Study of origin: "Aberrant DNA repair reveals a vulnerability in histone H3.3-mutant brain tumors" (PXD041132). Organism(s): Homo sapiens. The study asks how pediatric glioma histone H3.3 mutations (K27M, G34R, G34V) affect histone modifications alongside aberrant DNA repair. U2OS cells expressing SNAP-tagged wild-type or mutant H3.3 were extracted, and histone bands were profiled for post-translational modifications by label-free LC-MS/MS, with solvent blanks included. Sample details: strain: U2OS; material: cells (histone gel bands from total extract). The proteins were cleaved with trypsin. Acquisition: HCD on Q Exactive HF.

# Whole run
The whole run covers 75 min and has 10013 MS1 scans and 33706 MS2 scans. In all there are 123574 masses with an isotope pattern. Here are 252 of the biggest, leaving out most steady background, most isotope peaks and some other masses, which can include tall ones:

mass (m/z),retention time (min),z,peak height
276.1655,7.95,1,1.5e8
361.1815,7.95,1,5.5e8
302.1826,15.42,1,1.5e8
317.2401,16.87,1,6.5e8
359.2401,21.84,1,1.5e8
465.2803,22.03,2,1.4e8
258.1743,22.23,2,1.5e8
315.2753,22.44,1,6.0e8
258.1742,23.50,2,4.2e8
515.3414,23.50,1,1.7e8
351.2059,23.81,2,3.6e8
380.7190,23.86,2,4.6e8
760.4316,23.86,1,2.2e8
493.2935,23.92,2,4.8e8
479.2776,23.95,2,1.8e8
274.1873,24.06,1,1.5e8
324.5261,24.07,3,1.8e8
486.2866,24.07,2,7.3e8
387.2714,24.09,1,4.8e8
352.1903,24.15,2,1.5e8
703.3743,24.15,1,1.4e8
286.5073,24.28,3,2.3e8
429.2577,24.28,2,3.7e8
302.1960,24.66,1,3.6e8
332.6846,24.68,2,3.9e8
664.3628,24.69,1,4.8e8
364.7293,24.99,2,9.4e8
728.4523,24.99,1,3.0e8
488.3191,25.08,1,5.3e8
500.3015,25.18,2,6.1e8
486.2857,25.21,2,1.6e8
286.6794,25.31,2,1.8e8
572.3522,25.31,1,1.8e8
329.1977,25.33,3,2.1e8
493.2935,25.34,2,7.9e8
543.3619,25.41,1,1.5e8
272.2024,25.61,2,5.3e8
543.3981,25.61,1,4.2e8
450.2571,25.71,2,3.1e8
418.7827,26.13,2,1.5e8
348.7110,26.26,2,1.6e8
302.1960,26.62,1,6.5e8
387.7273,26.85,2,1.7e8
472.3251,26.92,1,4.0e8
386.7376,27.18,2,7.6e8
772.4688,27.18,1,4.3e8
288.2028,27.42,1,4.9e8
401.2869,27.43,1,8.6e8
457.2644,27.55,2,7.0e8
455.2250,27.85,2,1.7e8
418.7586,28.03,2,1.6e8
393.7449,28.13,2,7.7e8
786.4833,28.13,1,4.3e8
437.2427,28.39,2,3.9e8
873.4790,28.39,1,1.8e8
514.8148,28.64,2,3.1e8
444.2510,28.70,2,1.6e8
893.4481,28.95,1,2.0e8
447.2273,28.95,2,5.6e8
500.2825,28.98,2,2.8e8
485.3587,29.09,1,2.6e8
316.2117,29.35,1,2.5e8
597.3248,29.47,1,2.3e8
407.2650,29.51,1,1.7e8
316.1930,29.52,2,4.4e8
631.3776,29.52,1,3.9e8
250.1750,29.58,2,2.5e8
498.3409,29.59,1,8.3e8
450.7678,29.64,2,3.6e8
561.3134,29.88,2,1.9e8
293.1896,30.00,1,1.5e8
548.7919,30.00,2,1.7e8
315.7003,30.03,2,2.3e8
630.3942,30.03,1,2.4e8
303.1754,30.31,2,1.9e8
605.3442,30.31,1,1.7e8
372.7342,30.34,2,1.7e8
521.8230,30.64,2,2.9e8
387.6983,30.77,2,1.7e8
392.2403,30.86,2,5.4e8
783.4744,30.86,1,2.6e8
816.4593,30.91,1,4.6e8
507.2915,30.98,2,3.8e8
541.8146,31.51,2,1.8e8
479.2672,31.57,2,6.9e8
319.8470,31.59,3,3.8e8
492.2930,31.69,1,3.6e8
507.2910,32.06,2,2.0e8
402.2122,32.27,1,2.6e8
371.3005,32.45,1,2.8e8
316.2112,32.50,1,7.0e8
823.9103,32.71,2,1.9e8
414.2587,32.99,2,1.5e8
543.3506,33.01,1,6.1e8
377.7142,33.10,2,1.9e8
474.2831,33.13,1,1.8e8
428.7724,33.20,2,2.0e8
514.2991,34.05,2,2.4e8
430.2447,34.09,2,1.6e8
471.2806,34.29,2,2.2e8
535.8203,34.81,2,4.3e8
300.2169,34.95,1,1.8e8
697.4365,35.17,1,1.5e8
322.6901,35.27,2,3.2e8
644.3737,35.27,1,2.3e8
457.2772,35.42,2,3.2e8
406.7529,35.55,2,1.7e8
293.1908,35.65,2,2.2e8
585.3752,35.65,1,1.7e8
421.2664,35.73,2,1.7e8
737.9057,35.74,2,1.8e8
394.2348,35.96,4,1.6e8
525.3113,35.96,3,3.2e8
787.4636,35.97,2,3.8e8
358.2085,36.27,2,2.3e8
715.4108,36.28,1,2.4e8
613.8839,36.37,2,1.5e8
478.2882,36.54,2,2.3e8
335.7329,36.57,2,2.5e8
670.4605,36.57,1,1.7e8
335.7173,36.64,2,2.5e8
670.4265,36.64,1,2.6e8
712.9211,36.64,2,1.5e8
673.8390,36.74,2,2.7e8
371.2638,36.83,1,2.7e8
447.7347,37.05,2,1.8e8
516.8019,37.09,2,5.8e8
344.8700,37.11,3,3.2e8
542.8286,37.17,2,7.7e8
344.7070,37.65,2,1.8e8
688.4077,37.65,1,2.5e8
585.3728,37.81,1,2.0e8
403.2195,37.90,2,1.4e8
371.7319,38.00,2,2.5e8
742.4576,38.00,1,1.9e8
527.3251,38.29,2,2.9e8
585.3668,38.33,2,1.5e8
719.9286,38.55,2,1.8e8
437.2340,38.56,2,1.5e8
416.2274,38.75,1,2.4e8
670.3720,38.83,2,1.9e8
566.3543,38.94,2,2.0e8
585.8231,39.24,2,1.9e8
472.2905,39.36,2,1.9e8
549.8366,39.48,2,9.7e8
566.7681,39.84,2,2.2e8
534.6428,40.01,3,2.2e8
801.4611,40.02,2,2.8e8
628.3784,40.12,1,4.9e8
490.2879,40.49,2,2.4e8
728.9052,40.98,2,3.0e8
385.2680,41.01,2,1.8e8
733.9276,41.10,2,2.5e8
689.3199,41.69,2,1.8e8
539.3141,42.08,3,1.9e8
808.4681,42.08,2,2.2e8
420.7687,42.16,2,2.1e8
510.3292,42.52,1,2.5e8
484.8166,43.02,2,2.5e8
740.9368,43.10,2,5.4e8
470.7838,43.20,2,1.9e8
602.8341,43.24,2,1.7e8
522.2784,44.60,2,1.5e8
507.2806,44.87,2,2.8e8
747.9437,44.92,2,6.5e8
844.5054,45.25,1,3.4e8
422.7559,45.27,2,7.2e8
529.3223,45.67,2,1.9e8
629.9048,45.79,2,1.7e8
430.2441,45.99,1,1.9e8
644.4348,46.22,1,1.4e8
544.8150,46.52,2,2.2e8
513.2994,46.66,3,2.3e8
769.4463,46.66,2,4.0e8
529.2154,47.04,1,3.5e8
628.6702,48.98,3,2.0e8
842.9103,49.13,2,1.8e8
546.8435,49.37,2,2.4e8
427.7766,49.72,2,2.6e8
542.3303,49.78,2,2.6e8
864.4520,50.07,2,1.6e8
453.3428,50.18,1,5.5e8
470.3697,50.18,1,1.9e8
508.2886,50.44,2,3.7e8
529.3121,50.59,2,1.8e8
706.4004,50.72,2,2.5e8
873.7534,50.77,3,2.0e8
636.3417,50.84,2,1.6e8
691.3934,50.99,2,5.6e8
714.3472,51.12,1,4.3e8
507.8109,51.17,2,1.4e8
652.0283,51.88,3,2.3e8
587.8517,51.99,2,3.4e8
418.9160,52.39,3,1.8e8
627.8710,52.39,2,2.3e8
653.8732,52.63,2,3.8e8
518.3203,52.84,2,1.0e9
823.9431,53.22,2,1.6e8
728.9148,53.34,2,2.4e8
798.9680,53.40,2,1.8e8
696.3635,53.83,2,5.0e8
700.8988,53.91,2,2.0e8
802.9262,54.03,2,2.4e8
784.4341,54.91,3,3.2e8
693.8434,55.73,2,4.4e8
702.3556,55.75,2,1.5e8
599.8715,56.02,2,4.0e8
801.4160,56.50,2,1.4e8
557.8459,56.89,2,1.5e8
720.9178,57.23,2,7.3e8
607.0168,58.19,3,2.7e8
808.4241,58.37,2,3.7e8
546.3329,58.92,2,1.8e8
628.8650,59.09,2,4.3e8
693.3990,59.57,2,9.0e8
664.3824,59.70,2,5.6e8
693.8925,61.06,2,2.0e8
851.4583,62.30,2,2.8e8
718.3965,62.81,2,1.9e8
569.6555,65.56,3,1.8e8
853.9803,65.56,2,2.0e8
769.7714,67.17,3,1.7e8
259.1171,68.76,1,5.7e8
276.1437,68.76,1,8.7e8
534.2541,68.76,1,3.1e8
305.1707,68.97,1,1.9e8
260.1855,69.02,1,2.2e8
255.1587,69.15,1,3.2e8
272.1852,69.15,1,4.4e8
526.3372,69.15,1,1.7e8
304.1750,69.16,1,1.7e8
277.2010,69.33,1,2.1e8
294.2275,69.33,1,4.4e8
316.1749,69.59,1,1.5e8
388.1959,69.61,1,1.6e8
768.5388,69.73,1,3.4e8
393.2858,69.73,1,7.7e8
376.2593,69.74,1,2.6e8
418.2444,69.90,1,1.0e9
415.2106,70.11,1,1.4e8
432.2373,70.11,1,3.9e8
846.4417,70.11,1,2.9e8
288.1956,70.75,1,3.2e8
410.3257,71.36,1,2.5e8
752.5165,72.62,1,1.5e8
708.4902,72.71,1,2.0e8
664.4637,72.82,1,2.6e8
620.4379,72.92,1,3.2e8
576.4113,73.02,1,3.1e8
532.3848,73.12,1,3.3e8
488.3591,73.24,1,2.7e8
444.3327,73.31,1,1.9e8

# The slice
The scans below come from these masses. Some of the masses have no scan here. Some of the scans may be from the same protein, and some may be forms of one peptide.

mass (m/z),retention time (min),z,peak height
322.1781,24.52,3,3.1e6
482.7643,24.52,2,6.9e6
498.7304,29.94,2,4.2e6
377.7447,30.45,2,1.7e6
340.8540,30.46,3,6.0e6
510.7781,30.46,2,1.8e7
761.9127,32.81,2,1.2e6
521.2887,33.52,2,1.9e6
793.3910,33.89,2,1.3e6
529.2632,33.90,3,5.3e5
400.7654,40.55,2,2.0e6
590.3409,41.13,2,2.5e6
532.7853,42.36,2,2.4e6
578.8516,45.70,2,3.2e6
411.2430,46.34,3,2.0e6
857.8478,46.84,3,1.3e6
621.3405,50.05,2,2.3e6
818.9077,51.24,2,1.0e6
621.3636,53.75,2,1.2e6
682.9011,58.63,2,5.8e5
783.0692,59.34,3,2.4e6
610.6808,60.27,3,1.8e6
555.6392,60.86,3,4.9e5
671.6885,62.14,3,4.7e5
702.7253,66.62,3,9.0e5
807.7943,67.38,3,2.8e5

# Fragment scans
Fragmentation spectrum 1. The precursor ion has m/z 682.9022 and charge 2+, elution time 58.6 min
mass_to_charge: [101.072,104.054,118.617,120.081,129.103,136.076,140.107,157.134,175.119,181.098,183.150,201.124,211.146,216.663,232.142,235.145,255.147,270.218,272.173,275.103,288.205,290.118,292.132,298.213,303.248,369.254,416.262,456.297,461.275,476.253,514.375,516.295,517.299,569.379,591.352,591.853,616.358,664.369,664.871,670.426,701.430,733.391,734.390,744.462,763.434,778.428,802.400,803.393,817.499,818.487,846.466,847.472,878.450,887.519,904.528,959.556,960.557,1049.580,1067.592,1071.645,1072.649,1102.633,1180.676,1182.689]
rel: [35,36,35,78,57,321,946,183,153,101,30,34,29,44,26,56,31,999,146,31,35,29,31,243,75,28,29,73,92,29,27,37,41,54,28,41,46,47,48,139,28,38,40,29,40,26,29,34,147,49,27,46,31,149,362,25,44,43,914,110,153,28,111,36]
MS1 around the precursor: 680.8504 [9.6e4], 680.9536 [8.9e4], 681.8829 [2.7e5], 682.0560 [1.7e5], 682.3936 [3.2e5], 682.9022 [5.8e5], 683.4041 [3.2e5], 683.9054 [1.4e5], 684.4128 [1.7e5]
Peak annotations: [(175.119, "y1 +R"), (272.173, "y2 +P"), (456.297, "y3 +K[+56.0262]"), (569.379, "y4 +L"), (670.426, "y5 +T"), (817.499, "y6 +F"), (904.528, "y7 +S"), (1067.592, "y8 +Y"), (1180.676, "y9 +I"), (298.213, "b2 +K[+56.0262]I"), (461.275, "b3 +Y"), (255.147, "y2-NH3"), (1049.580, "y8-H2O"), (157.134, "a1"), (270.218, "a2"), (120.081, "F immonium"), (136.076, "Y immonium")]
Interpretation: K[+56.0262]IYSFTLK[+56.0262]PR
Certainty: very likely
Alternatives: -

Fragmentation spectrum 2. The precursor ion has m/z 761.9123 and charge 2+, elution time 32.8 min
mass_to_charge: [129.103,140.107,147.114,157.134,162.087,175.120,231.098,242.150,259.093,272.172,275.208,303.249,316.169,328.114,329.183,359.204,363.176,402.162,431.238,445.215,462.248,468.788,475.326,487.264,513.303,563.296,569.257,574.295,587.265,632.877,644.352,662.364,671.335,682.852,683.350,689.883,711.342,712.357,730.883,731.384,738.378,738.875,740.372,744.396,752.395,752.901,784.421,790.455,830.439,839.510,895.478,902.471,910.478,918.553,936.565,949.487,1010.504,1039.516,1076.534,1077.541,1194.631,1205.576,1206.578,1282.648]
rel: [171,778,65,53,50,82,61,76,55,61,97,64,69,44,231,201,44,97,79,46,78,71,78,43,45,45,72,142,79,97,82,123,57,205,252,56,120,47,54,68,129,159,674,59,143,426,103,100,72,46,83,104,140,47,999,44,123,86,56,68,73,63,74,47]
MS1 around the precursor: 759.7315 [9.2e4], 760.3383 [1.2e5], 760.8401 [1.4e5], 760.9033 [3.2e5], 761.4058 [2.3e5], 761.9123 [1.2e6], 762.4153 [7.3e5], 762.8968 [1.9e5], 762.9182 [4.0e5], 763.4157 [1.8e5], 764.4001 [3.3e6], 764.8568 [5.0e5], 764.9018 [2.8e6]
Peak annotations: [(147.114, "y1 +K"), (275.208, "y2 +K"), (475.326, "y4 +TV"), (839.510, "y8"), (936.565, "y9 +P"), (468.788, "y9(2+)"), (632.877, "y12(2+) +SGK[+56.0262]"), (259.093, "b2 +EE"), (587.265, "b5 +SGK[+56.0262]"), (129.103, "y1-H2O"), (918.553, "y9-H2O"), (328.114, "b3-H2O"), (569.257, "b5-H2O"), (231.098, "a2"), (752.901, "p-H2O(2+)"), (329.183, "internal-SGK[+56.0262]"), (363.176, "internal-PGAH"), (462.248, "internal-PGAHV"), (563.296, "internal-PGAHVT")]
Interpretation: EESGK[+56.0262]PGAHVTVKK
Certainty: toss-up
Alternatives: -

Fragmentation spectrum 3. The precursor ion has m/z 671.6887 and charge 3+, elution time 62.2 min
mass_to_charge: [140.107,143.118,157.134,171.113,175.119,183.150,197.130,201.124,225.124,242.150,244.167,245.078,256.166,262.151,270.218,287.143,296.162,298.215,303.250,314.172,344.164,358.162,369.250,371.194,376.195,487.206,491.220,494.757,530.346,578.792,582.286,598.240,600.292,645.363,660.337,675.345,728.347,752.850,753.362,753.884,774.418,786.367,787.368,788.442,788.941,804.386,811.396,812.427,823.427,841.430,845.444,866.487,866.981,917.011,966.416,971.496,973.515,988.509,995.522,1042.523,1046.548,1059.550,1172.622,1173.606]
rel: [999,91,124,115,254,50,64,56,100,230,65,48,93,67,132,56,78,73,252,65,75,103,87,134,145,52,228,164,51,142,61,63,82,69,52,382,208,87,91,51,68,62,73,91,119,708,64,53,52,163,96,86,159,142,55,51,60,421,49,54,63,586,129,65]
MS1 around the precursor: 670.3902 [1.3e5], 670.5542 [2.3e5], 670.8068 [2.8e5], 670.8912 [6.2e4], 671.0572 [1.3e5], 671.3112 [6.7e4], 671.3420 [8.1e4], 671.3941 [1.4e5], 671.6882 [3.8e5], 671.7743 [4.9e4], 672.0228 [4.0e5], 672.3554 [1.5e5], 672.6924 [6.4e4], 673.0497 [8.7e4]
Peak annotations: [(175.119, "y1 +R"), (262.151, "y2 +S"), (376.195, "y3 +N"), (491.220, "y4 +D"), (675.345, "y5 +K[+56.0262]"), (804.386, "y6 +E"), (988.509, "y7 +K[+56.0262]"), (494.757, "y7(2+)"), (1059.550, "y8 +A"), (1172.622, "y9 +L"), (242.150, "b2 +IQ"), (371.194, "b3 +E"), (728.347, "b6 +LED"), (841.430, "b7 +L"), (1042.523, "y8-NH3"), (225.124, "b2-NH3"), (823.427, "b7-H2O"), (245.078, "internal-ED"), (256.166, "internal-AK[+56.0262]"), (296.162, "internal-K[+56.0262]E-H2O"), (298.215, "internal-LLA"), (314.172, "internal-K[+56.0262]E"), (358.162, "internal-LED"), (369.250, "internal-LAK[+56.0262]"), (487.206, "internal-ELED")]
Interpretation: IQELEDLLAK[+56.0262]EK[+56.0262]DNSR
Certainty: very likely
Alternatives: -

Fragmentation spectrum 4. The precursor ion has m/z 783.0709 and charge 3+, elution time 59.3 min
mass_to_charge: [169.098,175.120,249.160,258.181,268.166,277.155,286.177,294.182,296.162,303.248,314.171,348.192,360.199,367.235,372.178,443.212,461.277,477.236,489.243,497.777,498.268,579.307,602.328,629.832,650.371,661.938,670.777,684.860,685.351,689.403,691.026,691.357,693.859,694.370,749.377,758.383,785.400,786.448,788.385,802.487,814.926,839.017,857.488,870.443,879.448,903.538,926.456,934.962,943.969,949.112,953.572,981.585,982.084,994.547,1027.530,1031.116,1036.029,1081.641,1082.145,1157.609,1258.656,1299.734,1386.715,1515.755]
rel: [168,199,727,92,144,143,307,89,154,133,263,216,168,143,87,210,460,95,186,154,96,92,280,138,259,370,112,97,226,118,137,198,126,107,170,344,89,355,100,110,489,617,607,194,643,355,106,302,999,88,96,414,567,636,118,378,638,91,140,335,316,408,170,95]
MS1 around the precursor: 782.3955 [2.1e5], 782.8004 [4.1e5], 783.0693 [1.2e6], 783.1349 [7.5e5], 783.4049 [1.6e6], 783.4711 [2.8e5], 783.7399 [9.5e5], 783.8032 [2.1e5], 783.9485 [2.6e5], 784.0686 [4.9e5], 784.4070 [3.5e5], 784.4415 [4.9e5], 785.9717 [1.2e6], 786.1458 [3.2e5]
Peak annotations: [(175.120, "y1 +R"), (360.199, "y3 +NA"), (489.243, "y4 +E"), (602.328, "y5 +L"), (786.448, "y6 +K[+56.0262]"), (857.488, "y7 +A"), (994.547, "y8 +H"), (497.777, "y8(2+)"), (1157.609, "y9 +Y"), (579.307, "y9(2+)"), (1258.656, "y10 +T"), (629.832, "y10(2+)"), (1386.715, "y11 +Q"), (693.859, "y11(2+)"), (1515.755, "y12 +E"), (758.383, "y12(2+)"), (814.926, "y13(2+) +L"), (879.448, "y14(2+) +E"), (943.969, "y15(2+) +E"), (1036.029, "y16(2+) +K[+56.0262]"), (691.026, "y16(3+)"), (277.155, "b2 +LY"), (461.277, "b3 +K[+56.0262]"), (684.860, "y11-H2O(2+)"), (685.351, "y11-NH3(2+)"), (749.377, "y12-H2O(2+)"), (870.443, "y14-H2O(2+)"), (934.962, "y15-H2O(2+)"), (249.160, "a2"), (286.177, "internal-K[+56.0262]E-CO"), (296.162, "internal-K[+56.0262]E-H2O"), (314.171, "internal-K[+56.0262]E"), (348.192, "internal-YK[+56.0262]"), (372.178, "internal-EEL"), (443.212, "internal-K[+56.0262]EE"), (477.236, "internal-YK[+56.0262]E"), (691.357, "y16(3+) 13C")]
Interpretation: LYK[+56.0262]EELEQTYHAK[+56.0262]LENAR
Certainty: very likely
Alternatives: -

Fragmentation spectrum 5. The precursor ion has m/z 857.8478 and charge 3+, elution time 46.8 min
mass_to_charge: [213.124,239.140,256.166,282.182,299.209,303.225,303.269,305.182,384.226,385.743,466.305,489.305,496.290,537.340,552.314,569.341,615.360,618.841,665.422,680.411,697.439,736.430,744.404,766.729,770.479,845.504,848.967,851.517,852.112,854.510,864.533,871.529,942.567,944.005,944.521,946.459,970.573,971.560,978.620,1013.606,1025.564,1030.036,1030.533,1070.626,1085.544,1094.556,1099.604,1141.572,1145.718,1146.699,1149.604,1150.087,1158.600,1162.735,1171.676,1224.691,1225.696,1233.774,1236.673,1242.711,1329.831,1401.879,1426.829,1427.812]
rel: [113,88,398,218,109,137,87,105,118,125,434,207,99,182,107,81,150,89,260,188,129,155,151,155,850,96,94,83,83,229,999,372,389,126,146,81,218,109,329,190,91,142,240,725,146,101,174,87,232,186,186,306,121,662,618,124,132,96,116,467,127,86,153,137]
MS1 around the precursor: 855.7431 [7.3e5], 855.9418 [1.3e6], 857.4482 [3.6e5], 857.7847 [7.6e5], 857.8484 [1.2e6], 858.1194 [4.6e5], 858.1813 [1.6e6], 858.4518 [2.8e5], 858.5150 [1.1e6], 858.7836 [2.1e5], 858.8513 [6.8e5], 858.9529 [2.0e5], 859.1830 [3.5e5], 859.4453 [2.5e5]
Peak annotations: no ion series assigned
Interpretation: unknown

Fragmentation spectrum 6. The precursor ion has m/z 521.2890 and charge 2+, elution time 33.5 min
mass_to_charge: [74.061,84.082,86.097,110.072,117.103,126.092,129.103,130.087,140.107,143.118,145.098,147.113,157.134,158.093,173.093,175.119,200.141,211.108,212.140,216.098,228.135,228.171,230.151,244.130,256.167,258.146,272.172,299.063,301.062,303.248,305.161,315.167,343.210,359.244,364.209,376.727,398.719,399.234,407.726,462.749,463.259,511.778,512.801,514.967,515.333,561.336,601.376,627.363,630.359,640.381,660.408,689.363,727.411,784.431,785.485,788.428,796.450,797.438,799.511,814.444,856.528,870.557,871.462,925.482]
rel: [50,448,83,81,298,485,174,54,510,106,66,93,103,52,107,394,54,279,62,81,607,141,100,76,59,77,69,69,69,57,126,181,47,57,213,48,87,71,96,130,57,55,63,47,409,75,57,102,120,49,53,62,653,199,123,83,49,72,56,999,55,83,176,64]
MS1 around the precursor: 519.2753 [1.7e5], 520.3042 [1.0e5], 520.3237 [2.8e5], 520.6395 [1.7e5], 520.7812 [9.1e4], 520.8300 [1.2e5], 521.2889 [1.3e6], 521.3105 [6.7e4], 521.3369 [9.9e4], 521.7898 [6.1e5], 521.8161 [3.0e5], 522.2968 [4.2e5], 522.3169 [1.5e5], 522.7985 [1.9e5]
Peak annotations: [(175.119, "y1 +R"), (359.244, "y2 +K[+56.0262]"), (515.333, "y4 +GV"), (630.359, "y5 +D"), (727.411, "y6 +P"), (364.209, "y6(2+)"), (814.444, "y7 +S"), (407.726, "y7(2+)"), (228.135, "b2 +VQ"), (315.167, "b3 +S"), (158.093, "y1-NH3"), (398.719, "y7-H2O(2+)"), (925.482, "y8-NH3"), (462.749, "y8-H2O(2+)"), (211.108, "b2-NH3"), (200.141, "a2"), (216.098, "internal-QS")]
Interpretation: VQSPDGVK[+56.0262]R
Certainty: very likely
Alternatives: -

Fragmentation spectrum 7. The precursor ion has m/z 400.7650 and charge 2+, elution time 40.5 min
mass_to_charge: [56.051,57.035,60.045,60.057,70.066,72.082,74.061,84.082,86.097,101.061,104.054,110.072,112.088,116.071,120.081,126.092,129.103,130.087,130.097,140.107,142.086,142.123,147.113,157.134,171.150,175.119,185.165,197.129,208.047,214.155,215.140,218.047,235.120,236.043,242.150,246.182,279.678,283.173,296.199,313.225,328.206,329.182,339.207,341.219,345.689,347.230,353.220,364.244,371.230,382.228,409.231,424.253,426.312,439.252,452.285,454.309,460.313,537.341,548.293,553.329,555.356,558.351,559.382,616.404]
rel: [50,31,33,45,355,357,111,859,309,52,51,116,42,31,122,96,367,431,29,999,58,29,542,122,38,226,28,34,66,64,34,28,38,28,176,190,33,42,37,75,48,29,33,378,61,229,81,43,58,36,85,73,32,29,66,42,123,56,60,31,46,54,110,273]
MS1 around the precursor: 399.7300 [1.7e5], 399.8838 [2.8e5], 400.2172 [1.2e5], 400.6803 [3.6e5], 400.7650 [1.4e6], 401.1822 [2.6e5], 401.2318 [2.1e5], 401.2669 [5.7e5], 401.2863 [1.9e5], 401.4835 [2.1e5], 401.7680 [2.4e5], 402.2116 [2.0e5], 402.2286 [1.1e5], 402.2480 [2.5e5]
Peak annotations: [(147.113, "y1 +K"), (246.182, "y2 +V"), (347.230, "y3 +T"), (460.313, "y4 +I"), (559.382, "y5 +V"), (616.404, "y6 +G"), (242.150, "b2 +K[+56.0262]G"), (341.219, "b3 +V"), (555.356, "b5 +IT"), (129.103, "y1-H2O"), (130.087, "y1-NH3"), (537.341, "b5-H2O"), (157.134, "a1"), (214.155, "a2"), (313.225, "a3"), (197.129, "internal-IT-H2O"), (215.140, "internal-IT"), (371.230, "internal-GVIT"), (72.082, "V immonium"), (74.061, "T immonium"), (84.082, "K-NH3 immonium"), (86.097, "L/I immonium")]
Interpretation: K[+56.0262]GVITVK
Certainty: likely
Alternatives: [+56.0262]-KGVITVK (long shot)
The doubt is over which residue is modified.

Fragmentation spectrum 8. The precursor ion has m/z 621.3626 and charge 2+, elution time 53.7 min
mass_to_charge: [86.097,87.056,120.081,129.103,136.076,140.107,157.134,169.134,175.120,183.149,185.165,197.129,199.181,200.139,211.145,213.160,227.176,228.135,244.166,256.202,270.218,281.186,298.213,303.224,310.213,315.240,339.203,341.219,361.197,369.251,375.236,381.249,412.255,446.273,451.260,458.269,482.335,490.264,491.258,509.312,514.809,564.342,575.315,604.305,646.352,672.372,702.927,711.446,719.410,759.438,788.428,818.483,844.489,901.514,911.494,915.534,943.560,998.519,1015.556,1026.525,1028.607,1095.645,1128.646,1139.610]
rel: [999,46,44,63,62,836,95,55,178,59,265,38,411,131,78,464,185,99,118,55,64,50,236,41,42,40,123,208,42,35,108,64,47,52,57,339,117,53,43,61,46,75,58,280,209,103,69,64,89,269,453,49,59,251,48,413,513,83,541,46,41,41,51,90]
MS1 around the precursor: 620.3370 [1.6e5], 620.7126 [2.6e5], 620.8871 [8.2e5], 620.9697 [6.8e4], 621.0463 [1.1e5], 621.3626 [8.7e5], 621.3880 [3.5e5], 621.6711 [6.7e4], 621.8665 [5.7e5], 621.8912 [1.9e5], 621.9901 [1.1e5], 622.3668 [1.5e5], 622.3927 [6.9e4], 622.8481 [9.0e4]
Peak annotations: [(175.120, "y1 +R"), (375.236, "y3 +SL"), (490.264, "y4 +D"), (604.305, "y5 +N"), (788.428, "y6 +K[+56.0262]"), (901.514, "y7 +L"), (451.260, "y7(2+)"), (1015.556, "y8 +N"), (1128.646, "y9 +L"), (227.176, "b2 +LL"), (341.219, "b3 +N"), (199.181, "a2"), (412.255, "internal-NLK[+56.0262]"), (86.097, "L/I immonium"), (87.056, "N immonium")]
Interpretation: LLNLK[+56.0262]NDSLR
Certainty: very likely
Alternatives: -

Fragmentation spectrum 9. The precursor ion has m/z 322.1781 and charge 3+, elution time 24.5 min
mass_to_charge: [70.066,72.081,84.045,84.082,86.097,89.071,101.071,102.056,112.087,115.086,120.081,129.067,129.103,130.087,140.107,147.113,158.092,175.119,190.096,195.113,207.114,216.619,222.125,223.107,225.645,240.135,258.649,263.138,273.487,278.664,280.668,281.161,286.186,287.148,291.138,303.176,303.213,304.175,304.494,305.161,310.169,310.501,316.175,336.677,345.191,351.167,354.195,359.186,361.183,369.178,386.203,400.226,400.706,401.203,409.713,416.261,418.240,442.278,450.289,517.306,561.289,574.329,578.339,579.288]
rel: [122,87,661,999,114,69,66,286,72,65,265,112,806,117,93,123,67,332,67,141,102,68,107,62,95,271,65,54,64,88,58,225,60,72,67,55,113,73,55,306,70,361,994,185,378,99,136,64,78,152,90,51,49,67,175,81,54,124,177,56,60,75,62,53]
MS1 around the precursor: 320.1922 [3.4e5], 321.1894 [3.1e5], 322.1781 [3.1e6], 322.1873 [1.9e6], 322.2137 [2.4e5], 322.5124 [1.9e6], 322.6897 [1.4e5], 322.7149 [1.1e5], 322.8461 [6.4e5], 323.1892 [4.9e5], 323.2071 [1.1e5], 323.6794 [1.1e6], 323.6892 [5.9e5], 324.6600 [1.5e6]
Peak annotations: [(147.113, "y1 +K"), (303.213, "y2 +R"), (450.289, "y3 +F"), (225.645, "y3(2+)"), (578.339, "y4 +Q"), (354.195, "y5(2+) +E"), (418.240, "y6(2+) +K"), (409.713, "b6(2+)"), (129.103, "y1-H2O"), (130.087, "y1-NH3"), (286.186, "y2-NH3"), (281.161, "y4-NH3(2+)"), (345.191, "y5-H2O(2+)"), (240.135, "b2-H2O"), (369.178, "b3-H2O"), (400.706, "b6-H2O(2+)"), (401.203, "b6-NH3(2+)"), (102.056, "a1"), (359.186, "a3"), (316.175, "p-H2O(3+)"), (386.203, "internal-KEQ"), (84.045, "E-H2O immonium"), (84.082, "K-NH3 immonium"), (101.071, "Q immonium"), (112.087, "R-NH3 immonium"), (120.081, "F immonium")]
Interpretation: EKEQFRK
Certainty: near certain
Alternatives: -

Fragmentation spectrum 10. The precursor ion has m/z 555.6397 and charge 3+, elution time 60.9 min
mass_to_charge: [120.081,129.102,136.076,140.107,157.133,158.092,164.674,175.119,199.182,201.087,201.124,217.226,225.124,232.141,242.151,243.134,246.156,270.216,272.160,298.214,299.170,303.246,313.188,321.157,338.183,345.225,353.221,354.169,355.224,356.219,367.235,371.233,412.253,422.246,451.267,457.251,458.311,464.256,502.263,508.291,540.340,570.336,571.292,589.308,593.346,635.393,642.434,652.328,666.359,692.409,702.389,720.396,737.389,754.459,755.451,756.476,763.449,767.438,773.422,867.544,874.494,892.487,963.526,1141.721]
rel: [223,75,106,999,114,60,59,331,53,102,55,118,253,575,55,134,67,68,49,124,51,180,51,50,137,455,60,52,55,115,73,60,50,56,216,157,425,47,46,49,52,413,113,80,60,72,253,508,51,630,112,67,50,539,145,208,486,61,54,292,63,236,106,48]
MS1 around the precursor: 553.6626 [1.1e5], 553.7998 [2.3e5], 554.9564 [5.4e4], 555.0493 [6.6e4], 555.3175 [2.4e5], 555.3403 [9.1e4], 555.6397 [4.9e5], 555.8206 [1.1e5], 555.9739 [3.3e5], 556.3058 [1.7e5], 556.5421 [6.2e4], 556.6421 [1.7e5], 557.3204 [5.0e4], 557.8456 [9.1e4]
Peak annotations: [(175.119, "y1 +R"), (338.183, "y2 +Y"), (451.267, "y3 +L"), (635.393, "y4 +K[+56.0262]"), (692.409, "y5 +G"), (763.449, "y6 +A"), (892.487, "y7 +E"), (963.526, "y8 +A"), (272.160, "b2 +K[+56.0262]S"), (371.233, "b3 +V"), (502.263, "b4 +M"), (589.308, "b5 +S"), (702.389, "b6 +L"), (773.422, "b7 +A"), (158.092, "y1-NH3"), (321.157, "y2-NH3"), (353.221, "b3-H2O"), (571.292, "b5-H2O"), (737.389, "b13-NH3(2+)"), (157.133, "a1"), (313.188, "internal-AGK[+56.0262]"), (136.076, "Y immonium")]
Interpretation: K[+56.0262]SVMSLAEAGK[+56.0262]LYR
Certainty: likely
Alternatives: [+56.0262]-KSVMSLAEAGK[+56.0262]LYR (long shot)
The doubt is over which residue is modified.

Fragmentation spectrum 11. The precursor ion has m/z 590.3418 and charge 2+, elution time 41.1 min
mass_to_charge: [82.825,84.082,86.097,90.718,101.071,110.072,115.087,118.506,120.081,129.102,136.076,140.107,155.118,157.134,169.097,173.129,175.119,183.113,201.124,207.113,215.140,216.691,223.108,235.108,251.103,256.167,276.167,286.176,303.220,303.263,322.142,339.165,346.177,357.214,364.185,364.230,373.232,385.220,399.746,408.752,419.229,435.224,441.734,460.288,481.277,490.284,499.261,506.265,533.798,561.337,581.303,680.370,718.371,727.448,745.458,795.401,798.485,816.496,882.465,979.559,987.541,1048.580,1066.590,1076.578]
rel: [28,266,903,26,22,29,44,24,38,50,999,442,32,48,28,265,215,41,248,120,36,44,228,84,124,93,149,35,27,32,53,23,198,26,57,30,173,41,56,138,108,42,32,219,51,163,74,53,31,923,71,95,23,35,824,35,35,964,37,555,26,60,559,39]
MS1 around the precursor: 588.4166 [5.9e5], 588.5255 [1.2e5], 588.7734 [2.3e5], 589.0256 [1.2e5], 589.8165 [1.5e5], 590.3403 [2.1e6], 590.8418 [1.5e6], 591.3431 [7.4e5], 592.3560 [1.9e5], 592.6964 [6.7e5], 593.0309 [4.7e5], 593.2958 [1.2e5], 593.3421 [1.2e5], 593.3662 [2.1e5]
Peak annotations: [(175.119, "y1 +R"), (276.167, "y2 +T"), (460.288, "y3 +K[+56.0262]"), (561.337, "y4 +T"), (745.458, "y5 +K[+56.0262]"), (373.232, "y5(2+)"), (816.496, "y6 +A"), (408.752, "y6(2+)"), (979.559, "y7 +Y"), (490.284, "y7(2+)"), (1066.590, "y8 +S"), (533.798, "y8(2+)"), (201.124, "b2 +IS"), (364.185, "b3 +Y"), (435.224, "b4 +A"), (727.448, "y5-H2O"), (364.230, "y5-H2O(2+)"), (798.485, "y6-H2O"), (399.746, "y6-H2O(2+)"), (481.277, "y7-H2O(2+)"), (1048.580, "y8-H2O"), (183.113, "b2-H2O"), (346.177, "b3-H2O"), (173.129, "a2"), (207.113, "internal-YA-CO"), (223.108, "internal-SY-CO"), (235.108, "internal-YA"), (251.103, "internal-SY"), (256.167, "internal-AK[+56.0262]"), (286.176, "internal-K[+56.0262]T"), (322.142, "internal-SYA"), (357.214, "internal-AK[+56.0262]T"), (419.229, "internal-YAK[+56.0262]"), (506.265, "internal-SYAK[+56.0262]"), (86.097, "L/I immonium"), (136.076, "Y immonium")]
Interpretation: ISYAK[+56.0262]TK[+56.0262]TR
Certainty: very likely
Alternatives: -

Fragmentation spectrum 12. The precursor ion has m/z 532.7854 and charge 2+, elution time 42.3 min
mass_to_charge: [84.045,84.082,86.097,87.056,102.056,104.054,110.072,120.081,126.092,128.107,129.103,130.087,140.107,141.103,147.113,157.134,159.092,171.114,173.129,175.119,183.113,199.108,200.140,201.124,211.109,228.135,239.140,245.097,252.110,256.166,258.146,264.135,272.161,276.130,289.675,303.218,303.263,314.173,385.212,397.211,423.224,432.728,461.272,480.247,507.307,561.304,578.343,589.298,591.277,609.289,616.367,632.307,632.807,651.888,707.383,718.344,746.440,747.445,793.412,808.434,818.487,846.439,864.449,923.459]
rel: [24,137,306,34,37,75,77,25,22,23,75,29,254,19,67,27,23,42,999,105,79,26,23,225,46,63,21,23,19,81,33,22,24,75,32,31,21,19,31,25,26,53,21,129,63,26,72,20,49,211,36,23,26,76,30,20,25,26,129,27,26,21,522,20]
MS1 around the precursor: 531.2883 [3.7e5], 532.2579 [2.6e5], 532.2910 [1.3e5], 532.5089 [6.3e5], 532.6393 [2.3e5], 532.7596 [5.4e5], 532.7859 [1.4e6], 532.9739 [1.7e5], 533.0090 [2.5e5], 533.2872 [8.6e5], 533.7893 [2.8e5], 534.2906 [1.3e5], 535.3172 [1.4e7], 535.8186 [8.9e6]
Peak annotations: [(147.113, "y1 +K"), (423.224, "y3 +FE"), (480.247, "y4 +G"), (609.289, "y5 +E"), (793.412, "y6 +K[+56.0262]"), (397.211, "y6(2+)"), (864.449, "y7 +A"), (432.728, "y7(2+)"), (201.124, "b2 +SI"), (272.161, "b3 +A"), (129.103, "y1-H2O"), (130.087, "y1-NH3"), (258.146, "y2-H2O"), (591.277, "y5-H2O"), (846.439, "y7-H2O"), (183.113, "b2-H2O"), (173.129, "a2"), (256.166, "internal-AK[+56.0262]"), (314.173, "internal-K[+56.0262]E"), (385.212, "internal-AK[+56.0262]E"), (84.045, "E-H2O immonium"), (84.082, "K-NH3 immonium"), (86.097, "L/I immonium"), (102.056, "E immonium"), (120.081, "F immonium")]
Interpretation: SIAK[+56.0262]EGFEK
Certainty: very likely
Alternatives: -

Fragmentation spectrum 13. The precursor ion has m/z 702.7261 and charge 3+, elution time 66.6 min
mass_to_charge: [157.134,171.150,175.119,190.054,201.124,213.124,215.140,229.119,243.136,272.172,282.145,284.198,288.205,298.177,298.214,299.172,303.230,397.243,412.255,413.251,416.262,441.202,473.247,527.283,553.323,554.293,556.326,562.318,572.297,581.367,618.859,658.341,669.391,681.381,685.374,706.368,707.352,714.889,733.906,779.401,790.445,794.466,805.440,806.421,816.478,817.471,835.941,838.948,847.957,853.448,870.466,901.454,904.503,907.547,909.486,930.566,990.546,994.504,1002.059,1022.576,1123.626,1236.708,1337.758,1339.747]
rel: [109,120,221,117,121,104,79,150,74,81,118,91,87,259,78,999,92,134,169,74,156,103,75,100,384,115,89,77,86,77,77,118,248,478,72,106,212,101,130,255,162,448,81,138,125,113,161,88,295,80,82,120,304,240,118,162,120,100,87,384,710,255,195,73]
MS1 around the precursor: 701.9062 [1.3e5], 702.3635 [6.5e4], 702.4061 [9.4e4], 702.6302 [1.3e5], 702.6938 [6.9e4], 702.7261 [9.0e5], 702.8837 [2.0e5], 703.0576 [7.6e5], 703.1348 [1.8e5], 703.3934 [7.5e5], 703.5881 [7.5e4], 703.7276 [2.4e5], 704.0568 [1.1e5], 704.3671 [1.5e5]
Peak annotations: [(175.119, "y1 +R"), (288.205, "y2 +I"), (416.262, "y3 +Q"), (553.323, "y4 +H"), (681.381, "y5 +Q"), (794.466, "y6 +L"), (907.547, "y7 +I"), (1022.576, "y8 +D"), (1123.626, "y9 +T"), (562.318, "y9(2+)"), (1236.708, "y10 +L"), (618.859, "y10(2+)"), (1337.758, "y11 +T"), (733.906, "y12(2+) +E"), (790.445, "y13(2+) +L"), (847.957, "y14(2+) +D"), (904.503, "y15(2+) +L"), (299.172, "b2 +NK[+56.0262]"), (412.255, "b3 +L"), (527.283, "b4 +D"), (870.466, "b7 +LET"), (838.948, "y14-H2O(2+)"), (282.145, "b2-NH3"), (201.124, "internal-LD-CO"), (215.140, "internal-TL"), (229.119, "internal-LD"), (243.136, "internal-LE"), (298.214, "internal-K[+56.0262]L")]
Interpretation: NK[+56.0262]LDLETLTDILQHQIR
Certainty: very likely
Alternatives: -

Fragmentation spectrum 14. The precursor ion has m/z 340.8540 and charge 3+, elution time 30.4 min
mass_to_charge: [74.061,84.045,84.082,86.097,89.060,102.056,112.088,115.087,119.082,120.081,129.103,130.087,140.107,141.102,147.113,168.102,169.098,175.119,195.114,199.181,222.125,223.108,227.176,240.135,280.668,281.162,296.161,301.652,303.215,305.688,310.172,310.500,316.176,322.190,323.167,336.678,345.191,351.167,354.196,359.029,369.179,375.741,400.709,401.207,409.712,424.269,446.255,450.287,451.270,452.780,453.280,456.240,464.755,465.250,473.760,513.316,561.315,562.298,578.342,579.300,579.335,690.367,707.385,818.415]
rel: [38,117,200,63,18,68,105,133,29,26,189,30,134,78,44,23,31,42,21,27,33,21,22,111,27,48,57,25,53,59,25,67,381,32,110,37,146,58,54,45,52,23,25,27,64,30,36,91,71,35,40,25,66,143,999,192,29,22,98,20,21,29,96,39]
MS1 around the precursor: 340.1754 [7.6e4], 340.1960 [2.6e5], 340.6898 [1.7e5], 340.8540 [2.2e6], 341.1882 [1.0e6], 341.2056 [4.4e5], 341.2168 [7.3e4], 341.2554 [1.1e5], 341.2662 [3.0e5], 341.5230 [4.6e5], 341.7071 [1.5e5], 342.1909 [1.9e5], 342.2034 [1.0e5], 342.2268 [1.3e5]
Against scan 9, the neutral mass is about 56.03 Da heavier. The peaks in common include scan 9's y1, y2, y3, y4 and y5(2+). Moved by the same mass, divided by the ion's charge: that scan's y6(2+) to 446.255.
Peak annotations: [(147.113, "y1 +K"), (74.061, "y1(2+)"), (303.215, "y2 +R"), (450.287, "y3 +F"), (578.342, "y4 +Q"), (707.385, "y5 +E"), (354.196, "y5(2+)"), (446.255, "y6(2+) +K[+56.0262]"), (129.103, "y1-H2O"), (130.087, "y1-NH3"), (561.315, "y4-NH3"), (281.162, "y4-NH3(2+)"), (345.191, "y5-H2O(2+)"), (296.161, "b2-H2O"), (102.056, "a1"), (84.045, "E-H2O immonium"), (84.082, "K-NH3 immonium"), (112.088, "R-NH3 immonium"), (120.081, "F immonium")]
Interpretation: EK[+56.0262]EQFRK
Certainty: very likely
Alternatives: -

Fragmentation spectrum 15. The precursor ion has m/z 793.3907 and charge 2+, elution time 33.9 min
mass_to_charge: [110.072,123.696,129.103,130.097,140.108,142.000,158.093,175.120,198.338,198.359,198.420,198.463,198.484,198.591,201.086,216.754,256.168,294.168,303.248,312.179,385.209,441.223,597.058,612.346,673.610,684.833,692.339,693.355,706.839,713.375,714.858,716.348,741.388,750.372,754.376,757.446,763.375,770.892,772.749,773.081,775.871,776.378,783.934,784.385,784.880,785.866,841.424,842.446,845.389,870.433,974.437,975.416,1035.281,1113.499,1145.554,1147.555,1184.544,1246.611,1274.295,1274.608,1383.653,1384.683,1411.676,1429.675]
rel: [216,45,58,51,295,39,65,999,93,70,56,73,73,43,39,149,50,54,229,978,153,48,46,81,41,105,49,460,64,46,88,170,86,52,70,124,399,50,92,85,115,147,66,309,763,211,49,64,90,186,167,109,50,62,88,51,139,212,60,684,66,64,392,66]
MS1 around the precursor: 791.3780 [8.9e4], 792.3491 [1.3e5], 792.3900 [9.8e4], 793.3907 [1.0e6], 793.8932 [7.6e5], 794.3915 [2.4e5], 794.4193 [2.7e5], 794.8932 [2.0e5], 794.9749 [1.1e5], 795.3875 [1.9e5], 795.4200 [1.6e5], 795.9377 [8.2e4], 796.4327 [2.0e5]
Peak annotations: [(175.120, "y1 +R"), (312.179, "y2 +H"), (441.223, "y3 +E"), (716.348, "y5 +FQ"), (845.389, "y6 +E"), (974.437, "y7 +E"), (693.355, "y10(2+) +K[+56.0262]AR"), (201.086, "b2 +AE"), (385.209, "b3 +K[+56.0262]"), (612.346, "b5 +AR"), (741.388, "b6 +E"), (870.433, "b7 +E"), (1145.554, "b9 +FQ"), (1274.608, "b10 +E"), (1411.676, "b11 +H"), (158.093, "y1-NH3"), (294.168, "y2-H2O"), (1113.499, "y8-NH3"), (1184.544, "y9-NH3"), (684.833, "y10-NH3(2+)"), (1246.611, "a10"), (784.385, "p-H2O(2+)"), (784.880, "p-NH3(2+)"), (256.168, "internal-K[+56.0262]A"), (110.072, "H immonium")]
Interpretation: AEK[+56.0262]AREEFQEHR
Certainty: very likely
Alternatives: -

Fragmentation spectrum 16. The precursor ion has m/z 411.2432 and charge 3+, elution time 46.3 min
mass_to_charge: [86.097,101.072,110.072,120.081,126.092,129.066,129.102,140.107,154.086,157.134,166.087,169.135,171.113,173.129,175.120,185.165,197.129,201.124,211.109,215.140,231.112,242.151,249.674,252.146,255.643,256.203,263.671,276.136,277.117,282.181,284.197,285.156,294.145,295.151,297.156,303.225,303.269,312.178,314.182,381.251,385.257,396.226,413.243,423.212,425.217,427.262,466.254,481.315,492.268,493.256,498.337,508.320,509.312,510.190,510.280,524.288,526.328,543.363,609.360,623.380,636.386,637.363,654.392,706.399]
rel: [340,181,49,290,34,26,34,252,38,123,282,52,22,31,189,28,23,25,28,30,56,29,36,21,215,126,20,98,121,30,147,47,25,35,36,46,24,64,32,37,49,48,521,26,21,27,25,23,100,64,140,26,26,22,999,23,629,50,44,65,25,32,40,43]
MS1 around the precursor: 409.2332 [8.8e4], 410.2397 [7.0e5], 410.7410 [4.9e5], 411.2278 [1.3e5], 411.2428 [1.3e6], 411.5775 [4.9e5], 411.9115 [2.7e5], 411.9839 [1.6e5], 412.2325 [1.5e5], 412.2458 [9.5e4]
Peak annotations: [(175.120, "y1 +R"), (312.178, "y2 +H"), (510.280, "y4 +PT"), (255.643, "y4(2+)"), (706.399, "y6 +PV"), (284.197, "b2 +K[+56.0262]V"), (413.243, "b3 +E"), (526.328, "b4 +L"), (263.671, "b4(2+)"), (623.380, "b5 +P"), (295.151, "y2-NH3"), (492.268, "y4-H2O"), (493.256, "y4-NH3"), (466.254, "y8-NH3(2+)"), (508.320, "b4-H2O"), (157.134, "a1"), (256.203, "a2"), (169.135, "internal-PV-CO"), (197.129, "internal-PV"), (86.097, "L/I immonium"), (110.072, "H immonium")]
Interpretation: K[+56.0262]VELPVPTHR
Certainty: likely
Alternatives: [+56.0262]-KVELPVPTHR (long shot)
The doubt is over which residue is modified.

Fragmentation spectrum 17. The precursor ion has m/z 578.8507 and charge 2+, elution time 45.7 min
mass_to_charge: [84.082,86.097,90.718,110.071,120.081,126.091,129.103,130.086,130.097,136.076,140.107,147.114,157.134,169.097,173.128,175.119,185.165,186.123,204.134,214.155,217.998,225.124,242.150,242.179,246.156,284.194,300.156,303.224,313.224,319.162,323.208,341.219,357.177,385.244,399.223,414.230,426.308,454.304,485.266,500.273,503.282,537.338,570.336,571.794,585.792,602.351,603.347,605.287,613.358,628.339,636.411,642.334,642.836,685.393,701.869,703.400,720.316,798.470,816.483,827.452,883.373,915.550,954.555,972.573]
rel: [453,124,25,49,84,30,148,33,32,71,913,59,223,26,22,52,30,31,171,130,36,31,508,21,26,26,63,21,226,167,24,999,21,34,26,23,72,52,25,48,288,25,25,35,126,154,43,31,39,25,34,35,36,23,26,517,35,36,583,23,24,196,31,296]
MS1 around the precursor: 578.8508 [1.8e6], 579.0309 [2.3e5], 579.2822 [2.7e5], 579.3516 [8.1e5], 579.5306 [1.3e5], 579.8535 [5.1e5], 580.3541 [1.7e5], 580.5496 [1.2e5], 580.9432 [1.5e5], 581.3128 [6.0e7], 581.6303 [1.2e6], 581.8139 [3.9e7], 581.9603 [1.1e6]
Peak annotations: [(147.114, "y1 +K"), (204.134, "y2 +G"), (319.162, "y3 +D"), (503.282, "y4 +K[+56.0262]"), (602.351, "y5 +V"), (703.400, "y6 +T"), (816.483, "y7 +I"), (915.550, "y8 +V"), (972.573, "y9 +G"), (242.150, "b2 +K[+56.0262]G"), (341.219, "b3 +V"), (454.304, "b4 +I"), (129.103, "y1-H2O"), (130.086, "y1-NH3"), (186.123, "y2-H2O"), (685.393, "y6-H2O"), (798.470, "y7-H2O"), (954.555, "y9-H2O"), (225.124, "b2-NH3"), (323.208, "b3-H2O"), (537.338, "b5-H2O"), (636.411, "b6-H2O"), (157.134, "a1"), (214.155, "a2"), (313.224, "a3"), (426.308, "a4"), (570.336, "p-NH3(2+)"), (284.194, "internal-VK[+56.0262]"), (300.156, "internal-K[+56.0262]D"), (357.177, "internal-K[+56.0262]DG"), (385.244, "internal-TVK[+56.0262]"), (399.223, "internal-VK[+56.0262]D"), (500.273, "internal-TVK[+56.0262]D"), (84.082, "K-NH3 immonium"), (86.097, "L/I immonium")]
Interpretation: K[+56.0262]GVITVK[+56.0262]DGK
Certainty: very likely
Alternatives: -

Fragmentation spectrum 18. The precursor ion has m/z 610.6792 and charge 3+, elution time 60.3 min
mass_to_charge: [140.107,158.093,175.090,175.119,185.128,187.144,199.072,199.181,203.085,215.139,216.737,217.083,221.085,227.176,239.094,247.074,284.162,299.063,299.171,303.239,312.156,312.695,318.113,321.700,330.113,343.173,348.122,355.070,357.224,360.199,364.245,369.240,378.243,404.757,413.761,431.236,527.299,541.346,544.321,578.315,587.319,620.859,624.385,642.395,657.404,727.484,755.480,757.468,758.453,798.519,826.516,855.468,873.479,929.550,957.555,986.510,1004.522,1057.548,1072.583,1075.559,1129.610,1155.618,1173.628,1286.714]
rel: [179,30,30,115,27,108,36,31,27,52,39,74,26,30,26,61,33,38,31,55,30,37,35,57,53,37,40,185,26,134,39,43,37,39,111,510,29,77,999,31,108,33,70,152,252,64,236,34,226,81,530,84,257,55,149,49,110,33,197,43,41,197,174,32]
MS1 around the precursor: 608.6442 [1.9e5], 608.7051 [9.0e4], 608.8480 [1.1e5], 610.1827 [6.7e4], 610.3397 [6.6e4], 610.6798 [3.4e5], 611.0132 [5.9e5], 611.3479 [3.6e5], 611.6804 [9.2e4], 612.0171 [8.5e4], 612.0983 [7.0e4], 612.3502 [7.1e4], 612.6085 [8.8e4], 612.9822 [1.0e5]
Peak annotations: [(175.119, "y1 +R"), (360.199, "y3 +NA"), (431.236, "y4 +A"), (544.321, "y5 +L"), (657.404, "y6 +I"), (758.453, "y7 +T"), (873.479, "y8 +D"), (1004.522, "y9 +M"), (1075.559, "y10 +A"), (357.224, "b3 +TRV"), (541.346, "b4 +K[+56.0262]"), (642.395, "b5 +T"), (321.700, "b5(2+)"), (755.480, "b6 +L"), (378.243, "b6(2+)"), (826.516, "b7 +A"), (413.761, "b7(2+)"), (957.555, "b8 +M"), (1072.583, "b9 +D"), (1173.628, "b10 +T"), (587.319, "b10(2+)"), (1286.714, "b11 +I"), (158.093, "y1-NH3"), (343.173, "y3-NH3"), (527.299, "y5-NH3"), (855.468, "y8-H2O"), (986.510, "y9-H2O"), (1057.548, "y10-H2O"), (624.385, "b5-H2O"), (312.695, "b5-H2O(2+)"), (369.240, "b6-H2O(2+)"), (404.757, "b7-H2O(2+)"), (1155.618, "b10-H2O"), (578.315, "b10-H2O(2+)"), (727.484, "a6"), (798.519, "a7"), (175.090, "internal-AM-CO"), (185.128, "internal-LA"), (187.144, "internal-TL-CO"), (199.072, "internal-DT-H2O"), (199.181, "internal-IL-CO"), (203.085, "internal-AM"), (215.139, "internal-TL"), (217.083, "internal-DT"), (227.176, "internal-IL"), (247.074, "internal-MD"), (299.171, "internal-LAN"), (318.113, "internal-AMD"), (330.113, "internal-MDT-H2O"), (348.122, "internal-MDT")]
Interpretation: TRVK[+56.0262]TLAMDTILANAR
Certainty: very likely
Alternatives: -

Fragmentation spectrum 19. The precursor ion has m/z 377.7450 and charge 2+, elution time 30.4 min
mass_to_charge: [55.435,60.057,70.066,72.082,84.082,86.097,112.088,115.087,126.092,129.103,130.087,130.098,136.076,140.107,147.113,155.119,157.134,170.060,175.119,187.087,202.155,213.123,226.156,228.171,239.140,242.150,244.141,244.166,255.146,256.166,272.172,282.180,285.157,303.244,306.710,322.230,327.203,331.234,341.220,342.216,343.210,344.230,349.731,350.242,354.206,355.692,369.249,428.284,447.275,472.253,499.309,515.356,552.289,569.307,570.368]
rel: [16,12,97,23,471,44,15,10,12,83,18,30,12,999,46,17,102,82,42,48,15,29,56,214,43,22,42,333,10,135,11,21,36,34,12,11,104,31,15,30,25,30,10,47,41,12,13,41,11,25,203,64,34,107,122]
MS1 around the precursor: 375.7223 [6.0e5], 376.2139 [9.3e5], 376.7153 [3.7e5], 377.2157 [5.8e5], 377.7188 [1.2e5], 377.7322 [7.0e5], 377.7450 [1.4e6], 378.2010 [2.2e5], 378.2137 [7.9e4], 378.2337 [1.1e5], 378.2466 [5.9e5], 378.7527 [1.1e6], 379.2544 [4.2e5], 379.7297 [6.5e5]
Peak annotations: no ion series assigned
Interpretation: unassigned

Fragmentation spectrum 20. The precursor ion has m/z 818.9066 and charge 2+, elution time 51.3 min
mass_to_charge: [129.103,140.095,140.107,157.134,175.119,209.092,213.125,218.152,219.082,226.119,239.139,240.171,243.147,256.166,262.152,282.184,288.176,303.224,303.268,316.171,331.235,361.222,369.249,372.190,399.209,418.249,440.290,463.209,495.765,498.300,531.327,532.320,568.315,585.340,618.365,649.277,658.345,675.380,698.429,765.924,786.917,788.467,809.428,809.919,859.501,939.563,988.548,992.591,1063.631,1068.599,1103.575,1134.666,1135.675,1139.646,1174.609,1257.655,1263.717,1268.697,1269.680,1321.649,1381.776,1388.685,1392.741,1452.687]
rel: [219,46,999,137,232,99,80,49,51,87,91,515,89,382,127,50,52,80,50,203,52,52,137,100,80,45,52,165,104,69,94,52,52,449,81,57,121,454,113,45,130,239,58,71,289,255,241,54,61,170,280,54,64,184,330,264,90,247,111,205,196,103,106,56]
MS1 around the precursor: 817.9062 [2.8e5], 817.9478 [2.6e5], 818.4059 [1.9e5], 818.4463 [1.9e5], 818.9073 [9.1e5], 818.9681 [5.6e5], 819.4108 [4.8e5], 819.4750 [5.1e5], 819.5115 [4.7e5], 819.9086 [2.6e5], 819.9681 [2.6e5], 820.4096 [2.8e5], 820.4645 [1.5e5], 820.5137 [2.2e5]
Peak annotations: [(175.119, "y1 +R"), (262.152, "y2 +S"), (361.222, "y3 +V"), (531.327, "y5 +GL"), (618.365, "y6 +S"), (675.380, "y7 +G"), (788.467, "y8 +L"), (859.501, "y9 +A"), (988.548, "y10 +E"), (1103.575, "y11 +D"), (1174.609, "y12 +A"), (1321.649, "y13 +M[+15.9949]"), (1452.687, "y14 +M"), (316.171, "b2 +K[+56.0262]M"), (463.209, "b3 +M[+15.9949]"), (649.277, "b5 +AD"), (1257.655, "y13-CH4SO"), (1388.685, "y14-CH4SO"), (399.209, "b3-CH4SO"), (157.134, "a1"), (288.176, "a2")]
Interpretation: K[+56.0262]MM[+15.9949]ADEALGSGLVSR
Certainty: likely
Alternatives: [+56.0262]-KMM[+15.9949]ADEALGSGLVSR (long shot)
The doubt is over which residue is modified.

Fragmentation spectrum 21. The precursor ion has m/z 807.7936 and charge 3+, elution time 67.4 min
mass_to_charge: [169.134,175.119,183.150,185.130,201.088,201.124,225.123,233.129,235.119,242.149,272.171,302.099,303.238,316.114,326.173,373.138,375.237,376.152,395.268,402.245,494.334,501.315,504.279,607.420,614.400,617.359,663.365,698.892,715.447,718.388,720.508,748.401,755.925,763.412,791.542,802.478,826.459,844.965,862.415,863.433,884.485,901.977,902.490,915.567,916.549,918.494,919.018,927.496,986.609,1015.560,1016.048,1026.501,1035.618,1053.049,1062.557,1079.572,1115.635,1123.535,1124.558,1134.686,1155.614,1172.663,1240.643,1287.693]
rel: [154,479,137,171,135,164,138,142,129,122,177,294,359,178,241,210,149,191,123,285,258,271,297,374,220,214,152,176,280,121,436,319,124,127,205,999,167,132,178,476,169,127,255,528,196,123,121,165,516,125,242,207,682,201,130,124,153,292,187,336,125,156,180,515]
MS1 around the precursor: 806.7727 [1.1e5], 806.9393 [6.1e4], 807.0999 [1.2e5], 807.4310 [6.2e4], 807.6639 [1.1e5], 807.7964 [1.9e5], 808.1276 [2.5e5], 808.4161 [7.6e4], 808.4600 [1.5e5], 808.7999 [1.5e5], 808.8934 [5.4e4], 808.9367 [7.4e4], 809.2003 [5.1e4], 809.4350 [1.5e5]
Peak annotations: [(175.119, "y1 +R"), (402.245, "y3 +LN"), (501.315, "y4 +V"), (614.400, "y5 +L"), (715.447, "y6 +T"), (802.478, "y7 +S"), (915.567, "y8 +L"), (986.609, "y9 +A"), (1115.635, "y10 +E"), (1172.663, "y11 +G"), (1287.693, "y12 +D"), (185.130, "b1 +[+56.0262]-K"), (395.268, "b3 +PL"), (494.334, "b4 +V"), (607.420, "b5 +I"), (720.508, "b6 +I"), (791.542, "b7 +A"), (1035.618, "b9 +ED"), (1134.686, "b10 +V"), (718.388, "b13(2+) +DGE"), (844.965, "b16-H2O(2+)"), (201.088, "internal-AE"), (201.124, "internal-LS"), (302.099, "internal-DGE"), (316.114, "internal-AED"), (373.138, "internal-DGEA")]
Interpretation: [+56.0262]-KPLVIIAEDVDGEALSTLVLNR
Certainty: likely
Alternatives: K[+56.0262]PLVIIAEDVDGEALSTLVLNR (long shot)
The doubt is over which residue is modified.

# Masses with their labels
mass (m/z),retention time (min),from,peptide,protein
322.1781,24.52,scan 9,EKEQFRK,HNRNPA2B1
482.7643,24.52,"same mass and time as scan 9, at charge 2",EKEQFRK,HNRNPA2B1
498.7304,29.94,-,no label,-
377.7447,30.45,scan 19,no label,-
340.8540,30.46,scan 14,EK[+56.0262]EQFRK,HNRNPA2B1
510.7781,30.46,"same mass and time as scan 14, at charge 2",EK[+56.0262]EQFRK,HNRNPA2B1
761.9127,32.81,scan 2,EESGK[+56.0262]PGAHVTVKK (only a guess),"HNRNPA2B1, if the peptide is right"
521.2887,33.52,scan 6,VQSPDGVK[+56.0262]R,NPLOC4
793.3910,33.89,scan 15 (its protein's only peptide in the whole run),AEK[+56.0262]AREEFQEHR,TRMT61A (rests on one peptide)
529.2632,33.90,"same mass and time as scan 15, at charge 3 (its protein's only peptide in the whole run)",AEK[+56.0262]AREEFQEHR,TRMT61A (rests on one peptide)
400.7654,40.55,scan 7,K[+56.0262]GVITVK (site uncertain),HSPD1
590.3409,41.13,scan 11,ISYAK[+56.0262]TK[+56.0262]TR,MRPL4
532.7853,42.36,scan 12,SIAK[+56.0262]EGFEK,HSPD1
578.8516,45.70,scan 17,K[+56.0262]GVITVK[+56.0262]DGK,HSPD1
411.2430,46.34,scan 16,K[+56.0262]VELPVPTHR (site uncertain),MRPL4
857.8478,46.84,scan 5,no label,-
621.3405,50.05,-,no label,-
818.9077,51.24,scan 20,K[+56.0262]MM[+15.9949]ADEALGSGLVSR (site uncertain),ECH1
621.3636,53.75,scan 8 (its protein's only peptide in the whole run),LLNLK[+56.0262]NDSLR,TSN (rests on one peptide)
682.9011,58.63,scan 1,K[+56.0262]IYSFTLK[+56.0262]PR,NAT1
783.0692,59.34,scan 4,LYK[+56.0262]EELEQTYHAK[+56.0262]LENAR,LMNB1
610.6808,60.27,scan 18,TRVK[+56.0262]TLAMDTILANAR,GNPDA1
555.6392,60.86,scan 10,K[+56.0262]SVMSLAEAGK[+56.0262]LYR (site uncertain),CALB2
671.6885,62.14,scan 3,IQELEDLLAK[+56.0262]EK[+56.0262]DNSR,LMNB1
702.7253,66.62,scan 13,NK[+56.0262]LDLETLTDILQHQIR,NAT1
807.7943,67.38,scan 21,[+56.0262]-KPLVIIAEDVDGEALSTLVLNR (site uncertain),HSPD1

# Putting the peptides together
- Scans 1 and 13: 2 peptides of Arylamine N-acetyltransferase 1 (NAT1, P18440). These scans cover residues 17-33 and 188-197 of its 290 residues.
- Scans 3 and 4: 2 peptides of Lamin-B1 (LMNB1, P20700). These scans cover residues 259-276 and 321-336 of its 586 residues.
- Scans 7, 12, 17 and 21: 4 peptides of 60 kDa heat shock protein, mitochondrial (HSPD1, P10809). These scans cover residues 122-130, 196-205 and 269-290 of its 573 residues.
- Scans 11 and 16: 2 peptides of Large ribosomal subunit protein uL4m (MRPL4, Q9BYD3). These scans cover residues 50-59 and 109-117 of its 311 residues.